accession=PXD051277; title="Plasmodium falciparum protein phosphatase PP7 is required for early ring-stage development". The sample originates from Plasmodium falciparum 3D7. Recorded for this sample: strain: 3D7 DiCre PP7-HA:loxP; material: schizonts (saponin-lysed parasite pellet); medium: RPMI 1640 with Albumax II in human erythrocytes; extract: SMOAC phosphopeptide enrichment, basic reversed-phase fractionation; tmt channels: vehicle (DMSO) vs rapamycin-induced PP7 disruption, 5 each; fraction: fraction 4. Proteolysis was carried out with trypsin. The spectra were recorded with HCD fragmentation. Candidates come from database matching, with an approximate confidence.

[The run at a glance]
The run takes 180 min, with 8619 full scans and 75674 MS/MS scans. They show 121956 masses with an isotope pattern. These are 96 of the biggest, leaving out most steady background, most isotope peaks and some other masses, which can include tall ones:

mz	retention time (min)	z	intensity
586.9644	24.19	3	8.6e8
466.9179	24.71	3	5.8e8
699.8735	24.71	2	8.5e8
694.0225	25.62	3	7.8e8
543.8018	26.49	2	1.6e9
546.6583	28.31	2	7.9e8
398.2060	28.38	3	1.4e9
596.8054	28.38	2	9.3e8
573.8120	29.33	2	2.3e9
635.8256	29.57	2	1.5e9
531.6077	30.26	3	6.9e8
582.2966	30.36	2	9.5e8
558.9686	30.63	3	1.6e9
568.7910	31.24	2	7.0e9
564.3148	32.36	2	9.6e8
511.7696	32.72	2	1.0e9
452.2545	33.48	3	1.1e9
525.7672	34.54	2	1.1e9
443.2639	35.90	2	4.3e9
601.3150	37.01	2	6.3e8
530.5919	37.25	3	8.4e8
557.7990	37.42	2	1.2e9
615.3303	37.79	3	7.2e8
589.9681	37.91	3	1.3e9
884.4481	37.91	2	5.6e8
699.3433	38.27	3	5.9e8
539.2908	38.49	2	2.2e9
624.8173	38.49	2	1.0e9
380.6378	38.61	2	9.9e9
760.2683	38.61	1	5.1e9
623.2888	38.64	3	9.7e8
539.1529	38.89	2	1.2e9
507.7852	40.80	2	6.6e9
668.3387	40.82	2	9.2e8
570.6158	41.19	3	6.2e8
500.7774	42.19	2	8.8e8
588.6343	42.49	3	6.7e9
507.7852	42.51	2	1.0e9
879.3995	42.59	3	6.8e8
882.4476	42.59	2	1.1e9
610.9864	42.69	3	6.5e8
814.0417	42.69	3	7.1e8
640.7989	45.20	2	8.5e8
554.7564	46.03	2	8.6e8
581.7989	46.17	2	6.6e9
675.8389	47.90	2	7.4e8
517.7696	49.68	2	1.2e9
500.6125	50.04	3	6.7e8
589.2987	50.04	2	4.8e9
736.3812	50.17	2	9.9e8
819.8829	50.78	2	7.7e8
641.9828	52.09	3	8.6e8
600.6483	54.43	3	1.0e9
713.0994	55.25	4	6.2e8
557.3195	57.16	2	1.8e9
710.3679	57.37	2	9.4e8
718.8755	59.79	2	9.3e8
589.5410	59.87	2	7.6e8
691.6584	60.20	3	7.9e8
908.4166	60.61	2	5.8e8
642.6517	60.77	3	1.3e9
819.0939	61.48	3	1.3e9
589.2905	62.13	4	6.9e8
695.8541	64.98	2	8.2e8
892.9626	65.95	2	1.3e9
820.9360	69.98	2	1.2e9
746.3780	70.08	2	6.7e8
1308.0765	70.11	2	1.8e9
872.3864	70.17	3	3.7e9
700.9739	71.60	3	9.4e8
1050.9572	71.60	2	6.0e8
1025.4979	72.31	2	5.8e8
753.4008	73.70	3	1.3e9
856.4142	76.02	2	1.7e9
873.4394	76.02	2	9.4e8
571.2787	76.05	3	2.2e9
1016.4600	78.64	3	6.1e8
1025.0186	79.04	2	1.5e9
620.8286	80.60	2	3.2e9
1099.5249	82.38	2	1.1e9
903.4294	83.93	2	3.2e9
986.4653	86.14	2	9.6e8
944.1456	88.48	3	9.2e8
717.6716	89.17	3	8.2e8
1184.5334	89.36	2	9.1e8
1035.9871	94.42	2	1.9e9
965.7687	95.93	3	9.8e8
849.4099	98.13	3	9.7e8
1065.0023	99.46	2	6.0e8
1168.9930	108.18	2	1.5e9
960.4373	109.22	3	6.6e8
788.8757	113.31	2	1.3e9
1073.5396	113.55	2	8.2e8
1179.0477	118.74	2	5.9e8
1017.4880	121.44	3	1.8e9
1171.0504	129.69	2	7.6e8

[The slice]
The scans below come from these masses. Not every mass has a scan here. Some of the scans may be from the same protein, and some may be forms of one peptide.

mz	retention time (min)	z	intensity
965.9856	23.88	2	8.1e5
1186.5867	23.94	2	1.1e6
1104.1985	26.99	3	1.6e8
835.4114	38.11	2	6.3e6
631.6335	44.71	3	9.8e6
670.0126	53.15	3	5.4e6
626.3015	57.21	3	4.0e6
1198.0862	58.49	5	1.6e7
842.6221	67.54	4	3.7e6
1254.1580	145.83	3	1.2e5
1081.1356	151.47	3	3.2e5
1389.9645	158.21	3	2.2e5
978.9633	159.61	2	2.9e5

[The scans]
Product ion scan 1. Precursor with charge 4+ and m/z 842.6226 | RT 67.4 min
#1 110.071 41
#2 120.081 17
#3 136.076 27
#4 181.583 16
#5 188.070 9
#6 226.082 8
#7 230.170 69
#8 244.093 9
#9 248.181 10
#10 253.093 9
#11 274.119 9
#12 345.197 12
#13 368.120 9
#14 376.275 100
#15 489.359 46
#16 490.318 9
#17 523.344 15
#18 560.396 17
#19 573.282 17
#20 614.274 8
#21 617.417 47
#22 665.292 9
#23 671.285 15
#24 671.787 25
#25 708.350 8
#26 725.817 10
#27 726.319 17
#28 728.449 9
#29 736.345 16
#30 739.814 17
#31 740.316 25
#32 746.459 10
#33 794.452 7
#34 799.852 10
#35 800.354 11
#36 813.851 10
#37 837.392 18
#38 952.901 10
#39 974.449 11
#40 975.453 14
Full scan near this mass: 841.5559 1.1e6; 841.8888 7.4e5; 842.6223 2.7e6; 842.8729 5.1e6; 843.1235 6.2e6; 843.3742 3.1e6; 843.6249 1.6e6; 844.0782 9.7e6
Fragment annotation: 376.275: y1+ +K[TMT6plex], 489.359: y2+ +I, 560.396: y3+ +A, 617.417: y4+ +G, 746.459: y5+ +E, 345.197: b1+ +[TMT6plex]-D, 573.282: b3+ +NN, 736.345: b4+ +Y, 837.392: b5+ +T, 974.449: b6+ +H, 671.285: b9++ +HDD, 739.814: b10++ +H, 728.449: y5-H2O+, 708.350: a4+, 226.082: internal NE-H2O, 244.093: internal NE, 253.093: internal HD, 368.120: internal HDD, 110.071: immonium H, 120.081: immonium F, 136.076: immonium Y, 230.170: cleaved tag, 740.316: b10++ 13C
Best match: [TMT6plex]-DNNYTHHDDHFYNSS[Phospho]SYTNEGAIK[TMT6plex]
Posterior probability: 25%
Lower-ranked matches: [TMT6plex]-DNNYTHHDDHFYNS[Phospho]SSYTNEGAIK[TMT6plex] [25%]; [TMT6plex]-DNNYTHHDDHFYNSSS[Phospho]YTNEGAIK[TMT6plex] [20%]; [TMT6plex]-DNNYTHHDDHFYNSSSYT[Phospho]NEGAIK[TMT6plex] [10%]
The peaks do not settle the modification site.
Source protein: Protein kinase, putative (PF3D7_0926100, Q8I2P8), if the peptide is right

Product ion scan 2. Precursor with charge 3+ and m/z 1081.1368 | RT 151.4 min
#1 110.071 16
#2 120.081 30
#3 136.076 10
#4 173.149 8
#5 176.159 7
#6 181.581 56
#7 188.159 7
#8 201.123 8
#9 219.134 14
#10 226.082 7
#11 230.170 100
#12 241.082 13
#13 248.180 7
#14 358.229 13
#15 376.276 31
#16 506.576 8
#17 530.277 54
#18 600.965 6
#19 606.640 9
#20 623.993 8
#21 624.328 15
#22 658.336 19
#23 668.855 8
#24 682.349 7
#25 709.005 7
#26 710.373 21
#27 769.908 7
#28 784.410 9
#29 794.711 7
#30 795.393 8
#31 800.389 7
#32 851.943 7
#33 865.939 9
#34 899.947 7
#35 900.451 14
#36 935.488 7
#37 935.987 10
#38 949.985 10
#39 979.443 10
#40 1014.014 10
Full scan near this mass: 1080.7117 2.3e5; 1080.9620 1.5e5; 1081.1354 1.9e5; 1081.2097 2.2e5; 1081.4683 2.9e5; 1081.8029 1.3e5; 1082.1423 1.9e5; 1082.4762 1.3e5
Fragment annotation: 219.134: y2+ +SI, 358.229: b1+ +[TMT6plex]-Q, 530.277: b3+ +GD, 658.336: b4+ +Q, 795.393: b5+ +H, 201.123: y2-H2O+, 979.443: b7-H3PO4+, 668.855: b8-H3PO4++, 110.071: immonium H, 120.081: immonium F, 136.076: immonium Y, 230.170: cleaved tag
Best match: [TMT6plex]-QGDQHS[Phospho]DK[TMT6plex]T[Phospho]FYS[Phospho]VQEENAFISI
Posterior probability: 35%
Lower-ranked matches: [TMT6plex]-QGDQHS[Phospho]DK[TMT6plex]TFY[Phospho]S[Phospho]VQEENAFISI [30%]; [TMT6plex]-QGDQHS[Phospho]DK[TMT6plex]T[Phospho]FY[Phospho]SVQEENAFISI [15%]
The peaks do not settle the modification site.
Source protein: Regulator of chromosome condensation, putative (PF3D7_1356600, Q8IDD6), if the peptide is right

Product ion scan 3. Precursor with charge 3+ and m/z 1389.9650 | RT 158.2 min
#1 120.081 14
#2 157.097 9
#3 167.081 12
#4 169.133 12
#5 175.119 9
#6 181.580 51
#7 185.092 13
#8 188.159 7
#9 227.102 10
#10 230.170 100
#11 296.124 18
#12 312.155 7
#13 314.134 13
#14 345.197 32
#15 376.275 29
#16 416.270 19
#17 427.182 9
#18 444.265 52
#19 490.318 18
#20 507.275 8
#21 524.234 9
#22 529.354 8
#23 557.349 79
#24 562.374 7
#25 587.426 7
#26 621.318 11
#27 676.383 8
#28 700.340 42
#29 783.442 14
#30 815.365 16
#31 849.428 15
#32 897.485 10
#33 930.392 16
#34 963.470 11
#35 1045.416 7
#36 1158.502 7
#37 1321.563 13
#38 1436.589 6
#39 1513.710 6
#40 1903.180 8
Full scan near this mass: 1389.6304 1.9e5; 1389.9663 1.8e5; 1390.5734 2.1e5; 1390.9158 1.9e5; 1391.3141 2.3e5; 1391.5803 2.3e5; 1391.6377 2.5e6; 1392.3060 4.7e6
Fragment annotation: 175.119: y1+ +R, 700.340: y6+, 815.365: y7+ +D, 930.392: y8+ +D, 1045.416: y9+ +D, 1158.502: y10+ +L, 1321.563: y11+ +Y, 1436.589: y12+ +D, 345.197: b1+ +[TMT6plex]-D, 444.265: b2+ +V, 557.349: b3+ +I, 783.442: b5+ +PE, 897.485: b6+ +N, 1513.710: b12-H3PO4+, 416.270: a2+, 529.354: a3+, 157.097: internal PS-CO, 167.081: internal PS-H2O, 185.092: internal PS, 227.102: internal PE, 296.124: internal PSE-H2O, 312.155: internal PVD, 314.134: internal PSE, 427.182: internal PVDD, 524.234: internal PPVDD, 120.081: immonium F, 230.170: cleaved tag
Best match: [TMT6plex]-DVIPENT[Phospho]ESTTDLVPSEVSPPVDDYLDDDGFSSFR with an M+1 precursor
Posterior probability: 25%
Lower-ranked matches: [TMT6plex]-DVIPENTESTTDLVPSEVS[Phospho]PPVDDYLDDDGFSSFR with an M+1 precursor [25%]; [TMT6plex]-DVIPENTES[Phospho]TTDLVPSEVSPPVDDYLDDDGFSSFR with an M+1 precursor [15%]; [TMT6plex]-DVIPENTESTTDLVPS[Phospho]EVSPPVDDYLDDDGFSSFR with an M+1 precursor [10%]
The peaks do not settle the modification site.
Source protein: Skeleton-binding protein 1 (PF3D7_0501300, Q8I487), if the peptide is right

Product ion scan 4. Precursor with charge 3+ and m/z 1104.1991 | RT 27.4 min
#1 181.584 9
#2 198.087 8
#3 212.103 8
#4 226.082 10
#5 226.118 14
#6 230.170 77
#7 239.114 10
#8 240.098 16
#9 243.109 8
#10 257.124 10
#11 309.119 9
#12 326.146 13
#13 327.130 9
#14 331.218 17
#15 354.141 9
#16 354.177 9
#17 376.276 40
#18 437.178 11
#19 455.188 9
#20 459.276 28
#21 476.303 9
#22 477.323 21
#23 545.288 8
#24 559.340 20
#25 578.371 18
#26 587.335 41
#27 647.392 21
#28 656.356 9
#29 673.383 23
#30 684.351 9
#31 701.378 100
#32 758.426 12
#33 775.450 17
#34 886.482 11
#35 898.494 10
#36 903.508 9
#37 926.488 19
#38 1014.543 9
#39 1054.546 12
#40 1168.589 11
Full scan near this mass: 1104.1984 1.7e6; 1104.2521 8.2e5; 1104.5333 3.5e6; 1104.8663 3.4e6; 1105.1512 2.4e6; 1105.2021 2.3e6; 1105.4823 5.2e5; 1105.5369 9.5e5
Fragment annotation: 376.276: y1+ +K[TMT6plex], 477.323: y2+ +T, 578.371: y3+ +T, 331.218: b1+ +[TMT6plex]-T, 459.276: b2+ +Q, 587.335: b3+ +Q, 701.378: b4+ +N, 926.488: b6+ +PQ, 1054.546: b7+ +Q, 1168.589: b8+ +N, 647.392: y4-H3PO4+, 775.450: y5-H3PO4+, 903.508: y6-H3PO4+, 684.351: b4-NH3+, 559.340: a3+, 673.383: a4+, 898.494: a6+, 212.103: internal NP, 226.118: internal PQ, 243.109: internal QN, 257.124: internal QQ, 354.177: internal PQQ, 230.170: cleaved tag
Best match: [TMT6plex]-TQQNPQQNAQQNTQQNTQQQS[Phospho]TTK[TMT6plex]
Posterior probability: 98%
Source protein: Skeleton-binding protein 1 (PF3D7_0501300, Q8I487)

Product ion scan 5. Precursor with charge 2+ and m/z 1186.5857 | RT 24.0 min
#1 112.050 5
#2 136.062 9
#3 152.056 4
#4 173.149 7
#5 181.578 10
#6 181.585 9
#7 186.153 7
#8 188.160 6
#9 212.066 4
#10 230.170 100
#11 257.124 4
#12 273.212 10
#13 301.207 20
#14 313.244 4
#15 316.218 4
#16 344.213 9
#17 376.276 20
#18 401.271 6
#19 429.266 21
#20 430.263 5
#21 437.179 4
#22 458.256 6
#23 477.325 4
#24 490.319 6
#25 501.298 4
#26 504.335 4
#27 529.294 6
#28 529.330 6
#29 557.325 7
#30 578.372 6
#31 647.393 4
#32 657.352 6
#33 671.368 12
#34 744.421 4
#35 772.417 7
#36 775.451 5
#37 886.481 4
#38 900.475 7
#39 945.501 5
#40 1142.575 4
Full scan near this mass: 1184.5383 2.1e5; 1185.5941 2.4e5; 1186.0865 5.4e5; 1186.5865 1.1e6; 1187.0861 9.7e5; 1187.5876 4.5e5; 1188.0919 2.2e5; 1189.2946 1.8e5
Relative to scan 4, this peptide measures about 938.42 Da lighter. Shared peaks include that scan's y1+, y2+ and y3+.
Fragment annotation: 376.276: y1+ +K[TMT6plex], 477.325: y2+ +T, 578.372: y3+ +T, 301.207: b1+ +[TMT6plex]-A, 429.266: b2+ +Q, 557.325: b3+ +Q, 671.368: b4+ +N, 772.417: b5+ +T, 900.475: b6+ +Q, 1142.575: b8+ +QN, 647.393: y4-H3PO4+, 775.451: y5-H3PO4+, 273.212: a1+, 401.271: a2+, 529.330: a3+, 744.421: a5+, 230.170: cleaved tag
Best match: [TMT6plex]-AQQNTQQNTQQQS[Phospho]TTK[TMT6plex]
Posterior probability: 95%
Source protein: Skeleton-binding protein 1 (PF3D7_0501300, Q8I487)

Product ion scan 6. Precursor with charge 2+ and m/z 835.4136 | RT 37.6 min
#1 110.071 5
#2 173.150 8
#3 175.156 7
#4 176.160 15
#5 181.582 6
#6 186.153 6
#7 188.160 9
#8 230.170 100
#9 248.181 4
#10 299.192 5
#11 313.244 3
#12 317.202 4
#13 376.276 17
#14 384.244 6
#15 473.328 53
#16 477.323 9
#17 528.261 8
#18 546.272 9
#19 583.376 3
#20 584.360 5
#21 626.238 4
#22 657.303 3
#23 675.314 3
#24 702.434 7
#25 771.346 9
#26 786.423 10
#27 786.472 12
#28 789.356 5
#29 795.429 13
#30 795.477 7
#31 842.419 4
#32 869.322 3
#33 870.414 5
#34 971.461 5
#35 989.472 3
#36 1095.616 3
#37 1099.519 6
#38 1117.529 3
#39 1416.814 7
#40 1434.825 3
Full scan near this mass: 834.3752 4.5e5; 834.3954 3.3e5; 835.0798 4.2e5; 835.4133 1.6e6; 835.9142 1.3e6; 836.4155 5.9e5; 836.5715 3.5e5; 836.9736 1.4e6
Fragment annotation: 376.276: y1+ +K[TMT6plex], 473.328: y2+ +P, 702.434: y4+ +TQ, 626.238: b3+ +[TMT6plex]-S[Phospho]ND, 869.322: b5+ +EN, 583.376: y3-H2O+, 584.360: y3-NH3+, 528.261: b3-H3PO4+, 657.303: b4-H3PO4+, 771.346: b5-H3PO4+, 870.414: b6-H3PO4+, 971.461: b7-H3PO4+, 1099.519: b8-H3PO4+, 786.423: parent-H3PO4++, 230.170: cleaved tag
Best match: [TMT6plex]-S[Phospho]NDENVTQPK[TMT6plex]
Posterior probability: 99%
Source protein: Regulator of chromosome condensation, putative (PF3D7_1356600, Q8IDD6)

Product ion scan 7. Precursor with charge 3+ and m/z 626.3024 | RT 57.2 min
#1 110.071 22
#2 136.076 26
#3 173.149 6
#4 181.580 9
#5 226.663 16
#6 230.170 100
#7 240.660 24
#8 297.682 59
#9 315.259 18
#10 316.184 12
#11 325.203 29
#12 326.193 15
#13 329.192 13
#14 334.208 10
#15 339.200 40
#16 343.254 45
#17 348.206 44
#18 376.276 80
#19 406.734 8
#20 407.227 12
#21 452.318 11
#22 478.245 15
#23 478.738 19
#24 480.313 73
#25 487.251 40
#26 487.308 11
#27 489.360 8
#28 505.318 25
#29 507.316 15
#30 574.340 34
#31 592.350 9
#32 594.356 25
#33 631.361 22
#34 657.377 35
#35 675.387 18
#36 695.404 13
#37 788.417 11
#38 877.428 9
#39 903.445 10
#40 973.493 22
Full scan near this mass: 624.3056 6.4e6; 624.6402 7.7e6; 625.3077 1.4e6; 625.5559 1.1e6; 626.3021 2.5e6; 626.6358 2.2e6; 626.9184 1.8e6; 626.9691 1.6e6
Fragment annotation: 376.276: y1+ +K[TMT6plex], 505.318: y2+ +E, 592.350: y3+ +S, 343.254: b1+ +[TMT6plex]-I, 480.313: b2+ +H, 240.660: b2++, 594.356: b3+ +N, 297.682: b3++, 695.404: b4+ +T, 348.206: b4++, 973.493: b6+ +YD, 487.251: b6++, 487.308: y2-H2O+, 574.340: y3-H2O+, 675.387: y4-H3PO4+, 339.200: b4-H2O++, 478.245: b6-H2O++, 478.738: b6-NH3++, 315.259: a1+, 452.318: a2+, 110.071: immonium H, 136.076: immonium Y, 230.170: cleaved tag
Best match: [TMT6plex]-IHNTYDMT[Phospho]SEK[TMT6plex]
Posterior probability: 60%
Lower-ranked matches: [TMT6plex]-IHNTYDMTS[Phospho]EK[TMT6plex] [35%]
The peaks do not settle the modification site.
Source protein: RING-type E3 ubiquitin transferase (PF3D7_0627300, C6KTA9)

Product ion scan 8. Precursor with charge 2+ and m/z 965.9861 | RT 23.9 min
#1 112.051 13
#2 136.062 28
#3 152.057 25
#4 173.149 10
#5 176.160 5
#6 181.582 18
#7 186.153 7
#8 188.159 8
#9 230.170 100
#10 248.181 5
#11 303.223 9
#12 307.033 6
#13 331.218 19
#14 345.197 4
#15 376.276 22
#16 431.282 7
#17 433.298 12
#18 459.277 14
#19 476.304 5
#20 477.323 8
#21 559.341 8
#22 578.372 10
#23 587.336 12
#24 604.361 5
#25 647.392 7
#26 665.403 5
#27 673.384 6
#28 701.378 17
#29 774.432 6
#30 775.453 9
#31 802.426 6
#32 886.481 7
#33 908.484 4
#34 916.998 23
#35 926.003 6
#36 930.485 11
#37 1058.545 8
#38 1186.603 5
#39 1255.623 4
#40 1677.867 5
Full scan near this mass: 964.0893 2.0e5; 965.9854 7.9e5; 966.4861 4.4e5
Compared with scan 5, this peptide measures about 441.20 Da lighter. Shared peaks include scan 5's y1+, y2+ and y3+. Moved by the same mass: scan 5's b5+ to 331.218 (b1+ here), b6+ to 459.277 (b2+ here), b8+ to 701.378 (b4+ here).
Fragment annotation: 376.276: y1+ +K[TMT6plex], 477.323: y2+ +T, 578.372: y3+ +T, 331.218: b1+ +[TMT6plex]-T, 459.277: b2+ +Q, 587.336: b3+ +Q, 701.378: b4+ +N, 802.426: b5+ +T, 930.485: b6+ +Q, 1058.545: b7+ +Q, 1186.603: b8+ +Q, 647.392: y4-H3PO4+, 775.453: y5-H3PO4+, 1255.623: b9-H3PO4+, 303.223: a1+, 431.282: a2+, 559.341: a3+, 673.384: a4+, 774.432: a5+, 916.998: parent-H3PO4++, 230.170: cleaved tag
Best match: [TMT6plex]-TQQNTQQQS[Phospho]TTK[TMT6plex]
Posterior probability: 98%
Source protein: Skeleton-binding protein 1 (PF3D7_0501300, Q8I487)

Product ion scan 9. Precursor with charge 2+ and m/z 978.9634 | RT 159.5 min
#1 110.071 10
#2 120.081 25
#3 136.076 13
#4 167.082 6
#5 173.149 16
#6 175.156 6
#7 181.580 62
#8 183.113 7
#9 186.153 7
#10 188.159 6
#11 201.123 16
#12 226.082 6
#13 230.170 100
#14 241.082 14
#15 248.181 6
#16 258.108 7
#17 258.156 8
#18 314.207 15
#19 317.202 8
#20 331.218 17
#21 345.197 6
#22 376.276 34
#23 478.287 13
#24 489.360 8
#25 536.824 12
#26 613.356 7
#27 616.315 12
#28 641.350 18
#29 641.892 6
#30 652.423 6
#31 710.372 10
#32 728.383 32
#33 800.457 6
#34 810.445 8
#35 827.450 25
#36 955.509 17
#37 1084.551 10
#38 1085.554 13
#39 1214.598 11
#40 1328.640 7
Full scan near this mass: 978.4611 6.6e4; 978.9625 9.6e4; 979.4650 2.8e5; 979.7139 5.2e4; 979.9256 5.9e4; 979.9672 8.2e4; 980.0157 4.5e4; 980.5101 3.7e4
Fragment annotation: 331.218: b1+ +[TMT6plex]-T, 478.287: b2+ +F, 641.350: b3+ +Y, 728.383: b4+ +S, 827.450: b5+ +V, 955.509: b6+ +Q, 1084.551: b7+ +E, 201.123: y2-H3PO4+, 314.207: y3-H3PO4+, 710.372: b4-H2O+, 613.356: a3+, 120.081: immonium F, 136.076: immonium Y, 230.170: cleaved tag, 1085.554: b7+ 13C
Best match: [TMT6plex]-TFYSVQEENAFIS[Phospho]I
Posterior probability: 99%
Source protein: Regulator of chromosome condensation, putative (PF3D7_1356600, Q8IDD6)

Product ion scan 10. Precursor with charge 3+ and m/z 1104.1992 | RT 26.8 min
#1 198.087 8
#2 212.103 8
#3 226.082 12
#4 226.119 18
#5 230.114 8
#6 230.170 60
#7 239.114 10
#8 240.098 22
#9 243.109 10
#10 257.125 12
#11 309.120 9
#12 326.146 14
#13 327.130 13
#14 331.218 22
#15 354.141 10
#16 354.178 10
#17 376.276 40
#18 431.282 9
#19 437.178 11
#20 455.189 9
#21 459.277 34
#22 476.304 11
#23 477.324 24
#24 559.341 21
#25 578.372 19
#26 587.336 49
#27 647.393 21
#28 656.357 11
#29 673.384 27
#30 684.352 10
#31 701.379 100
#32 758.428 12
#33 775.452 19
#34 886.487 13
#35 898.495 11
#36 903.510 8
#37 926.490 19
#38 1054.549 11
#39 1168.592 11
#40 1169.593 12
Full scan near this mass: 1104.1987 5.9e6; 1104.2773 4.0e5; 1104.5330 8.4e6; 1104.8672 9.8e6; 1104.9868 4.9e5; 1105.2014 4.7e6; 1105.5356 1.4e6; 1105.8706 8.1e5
The same precursor as scan 4. Shared peaks include scan 4's b3+, b4+, b6+, b7+, b8+, y1+, y2+ and y3+.
Fragment annotation: 376.276: y1+ +K[TMT6plex], 477.324: y2+ +T, 578.372: y3+ +T, 331.218: b1+ +[TMT6plex]-T, 459.277: b2+ +Q, 587.336: b3+ +Q, 701.379: b4+ +N, 926.490: b6+ +PQ, 1054.549: b7+ +Q, 1168.592: b8+ +N, 647.393: y4-H3PO4+, 775.452: y5-H3PO4+, 903.510: y6-H3PO4+, 684.352: b4-NH3+, 431.282: a2+, 559.341: a3+, 673.384: a4+, 898.495: a6+, 212.103: internal NP, 226.119: internal PQ, 230.114: internal TQ, 243.109: internal QN, 257.125: internal QQ, 354.178: internal PQQ, 230.170: cleaved tag, 1169.593: b8+ 13C
Best match: [TMT6plex]-TQQNPQQNAQQNTQQNTQQQS[Phospho]TTK[TMT6plex]
Posterior probability: 98%
Source protein: Skeleton-binding protein 1 (PF3D7_0501300, Q8I487)

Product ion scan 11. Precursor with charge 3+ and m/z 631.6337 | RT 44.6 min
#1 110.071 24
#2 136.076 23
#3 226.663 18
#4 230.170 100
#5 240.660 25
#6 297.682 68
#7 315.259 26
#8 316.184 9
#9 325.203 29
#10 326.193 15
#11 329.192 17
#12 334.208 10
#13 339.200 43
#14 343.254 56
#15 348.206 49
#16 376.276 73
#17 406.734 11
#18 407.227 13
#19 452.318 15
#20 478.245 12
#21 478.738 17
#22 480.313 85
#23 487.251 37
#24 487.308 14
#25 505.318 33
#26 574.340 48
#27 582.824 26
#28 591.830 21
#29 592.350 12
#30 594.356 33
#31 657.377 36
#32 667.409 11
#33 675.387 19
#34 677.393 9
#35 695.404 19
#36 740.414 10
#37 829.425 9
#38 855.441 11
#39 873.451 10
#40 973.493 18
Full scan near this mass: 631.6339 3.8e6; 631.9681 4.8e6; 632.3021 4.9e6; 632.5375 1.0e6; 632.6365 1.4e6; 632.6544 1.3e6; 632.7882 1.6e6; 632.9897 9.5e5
Fragment annotation: 376.276: y1+ +K[TMT6plex], 505.318: y2+ +E, 343.254: b1+ +[TMT6plex]-I, 480.313: b2+ +H, 240.660: b2++, 594.356: b3+ +N, 297.682: b3++, 695.404: b4+ +T, 348.206: b4++, 973.493: b6+ +YD, 487.251: b6++, 487.308: y2-H2O+, 574.340: y3-H3PO4+, 675.387: y4-H3PO4+, 677.393: b4-H2O+, 339.200: b4-H2O++, 478.245: b6-H2O++, 478.738: b6-NH3++, 315.259: a1+, 452.318: a2+, 667.409: a4+, 110.071: immonium H, 136.076: immonium Y, 230.170: cleaved tag
Best match: [TMT6plex]-IHNTYDM[Oxidation]TS[Phospho]EK[TMT6plex]
Posterior probability: 50%
Lower-ranked matches: [TMT6plex]-IHNTYDM[Oxidation]T[Phospho]SEK[TMT6plex] [45%]
The peaks do not settle the modification site.
Source protein: RING-type E3 ubiquitin transferase (PF3D7_0627300, C6KTA9)

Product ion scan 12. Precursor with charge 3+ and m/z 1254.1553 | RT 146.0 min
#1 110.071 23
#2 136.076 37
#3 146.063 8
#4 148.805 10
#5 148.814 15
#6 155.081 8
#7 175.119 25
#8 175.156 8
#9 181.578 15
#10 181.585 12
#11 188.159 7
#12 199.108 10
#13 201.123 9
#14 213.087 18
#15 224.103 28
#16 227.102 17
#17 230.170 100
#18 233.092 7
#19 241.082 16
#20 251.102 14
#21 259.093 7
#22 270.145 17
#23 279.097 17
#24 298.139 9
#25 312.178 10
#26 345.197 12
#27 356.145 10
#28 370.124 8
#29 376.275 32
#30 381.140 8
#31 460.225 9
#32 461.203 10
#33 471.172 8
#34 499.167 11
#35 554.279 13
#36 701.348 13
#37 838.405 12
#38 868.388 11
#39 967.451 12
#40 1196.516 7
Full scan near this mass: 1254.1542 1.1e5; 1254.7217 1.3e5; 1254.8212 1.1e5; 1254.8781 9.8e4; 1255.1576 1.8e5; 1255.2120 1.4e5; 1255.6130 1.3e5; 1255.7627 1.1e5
Fragment annotation: 175.119: y1+ +R, 312.178: y2+ +H, 554.279: y4+ +NQ, 701.348: y5+ +F, 838.405: y6+ +H, 967.451: y7+ +E, 1196.516: y9+ +ND, 146.063: a1+, 356.145: internal PEE, 471.172: internal PEED, 110.071: immonium H, 136.076: immonium Y
Best match: [Acetyl]-MNGPEEDYDS[Phospho]LYDIMYDYDINDEHFNQHR
Posterior probability: 20%
Lower-ranked matches: [Acetyl]-MNGPEEDYDSLYDIMYDY[Phospho]DINDEHFNQHR [20%]; [Acetyl]-MNGPEEDYDSLYDIMY[Phospho]DYDINDEHFNQHR [20%]; [Acetyl]-MNGPEEDY[Phospho]DSLYDIMYDYDINDEHFNQHR [15%]
The peaks do not settle the modification site.
Source protein: RING-type E3 ubiquitin transferase (PF3D7_0627300, C6KTA9), if the peptide is right

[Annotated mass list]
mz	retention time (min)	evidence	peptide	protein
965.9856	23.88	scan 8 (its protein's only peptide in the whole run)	[TMT6plex]-TQQNTQQQS[Phospho]TTK[TMT6plex]	Skeleton-binding protein 1 (Q8I487) (rests on one peptide)
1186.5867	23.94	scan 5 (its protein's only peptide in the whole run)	[TMT6plex]-AQQNTQQNTQQQS[Phospho]TTK[TMT6plex]	Skeleton-binding protein 1 (Q8I487) (rests on one peptide)
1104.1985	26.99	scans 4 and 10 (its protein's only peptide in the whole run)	[TMT6plex]-TQQNPQQNAQQNTQQNTQQQS[Phospho]TTK[TMT6plex]	Skeleton-binding protein 1 (Q8I487) (rests on one peptide)
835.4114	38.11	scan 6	[TMT6plex]-S[Phospho]NDENVTQPK[TMT6plex]	Regulator of chromosome condensation, putative (Q8IDD6)
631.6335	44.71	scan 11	[TMT6plex]-IHNTYDM[Oxidation]TS[Phospho]EK[TMT6plex] (site uncertain)	RING-type E3 ubiquitin transferase (C6KTA9)
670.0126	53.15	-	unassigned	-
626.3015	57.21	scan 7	[TMT6plex]-IHNTYDMT[Phospho]SEK[TMT6plex] (site uncertain)	RING-type E3 ubiquitin transferase (C6KTA9)
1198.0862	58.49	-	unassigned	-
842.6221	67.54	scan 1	[TMT6plex]-DNNYTHHDDHFYNSS[Phospho]SYTNEGAIK[TMT6plex] (only a guess)	Protein kinase, putative (Q8I2P8), if the peptide is right
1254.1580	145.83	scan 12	[Acetyl]-MNGPEEDYDS[Phospho]LYDIMYDYDINDEHFNQHR (only a guess)	RING-type E3 ubiquitin transferase (C6KTA9), if the peptide is right
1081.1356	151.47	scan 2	[TMT6plex]-QGDQHS[Phospho]DK[TMT6plex]T[Phospho]FYS[Phospho]VQEENAFISI (only a guess)	Regulator of chromosome condensation, putative (Q8IDD6), if the peptide is right
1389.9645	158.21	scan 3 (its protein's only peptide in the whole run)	[TMT6plex]-DVIPENT[Phospho]ESTTDLVPSEVSPPVDDYLDDDGFSSFR with an M+1 precursor (only a guess)	Skeleton-binding protein 1 (Q8I487), if the peptide is right (rests on one peptide)
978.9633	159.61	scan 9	[TMT6plex]-TFYSVQEENAFIS[Phospho]I	Regulator of chromosome condensation, putative (Q8IDD6)

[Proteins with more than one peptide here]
- Scans 4, 5, 8 and 10: 3 peptides of Skeleton-binding protein 1 (PF3D7_0501300, Q8I487). These scans cover residues 304-327 of its 337 residues. Scan 3 may belong here too.
- Scans 6 and 9: 2 peptides of Regulator of chromosome condensation, putative (PF3D7_1356600, Q8IDD6). These scans cover residues 10-19 and 467-480 of its 480 residues. Scan 2 may belong here too.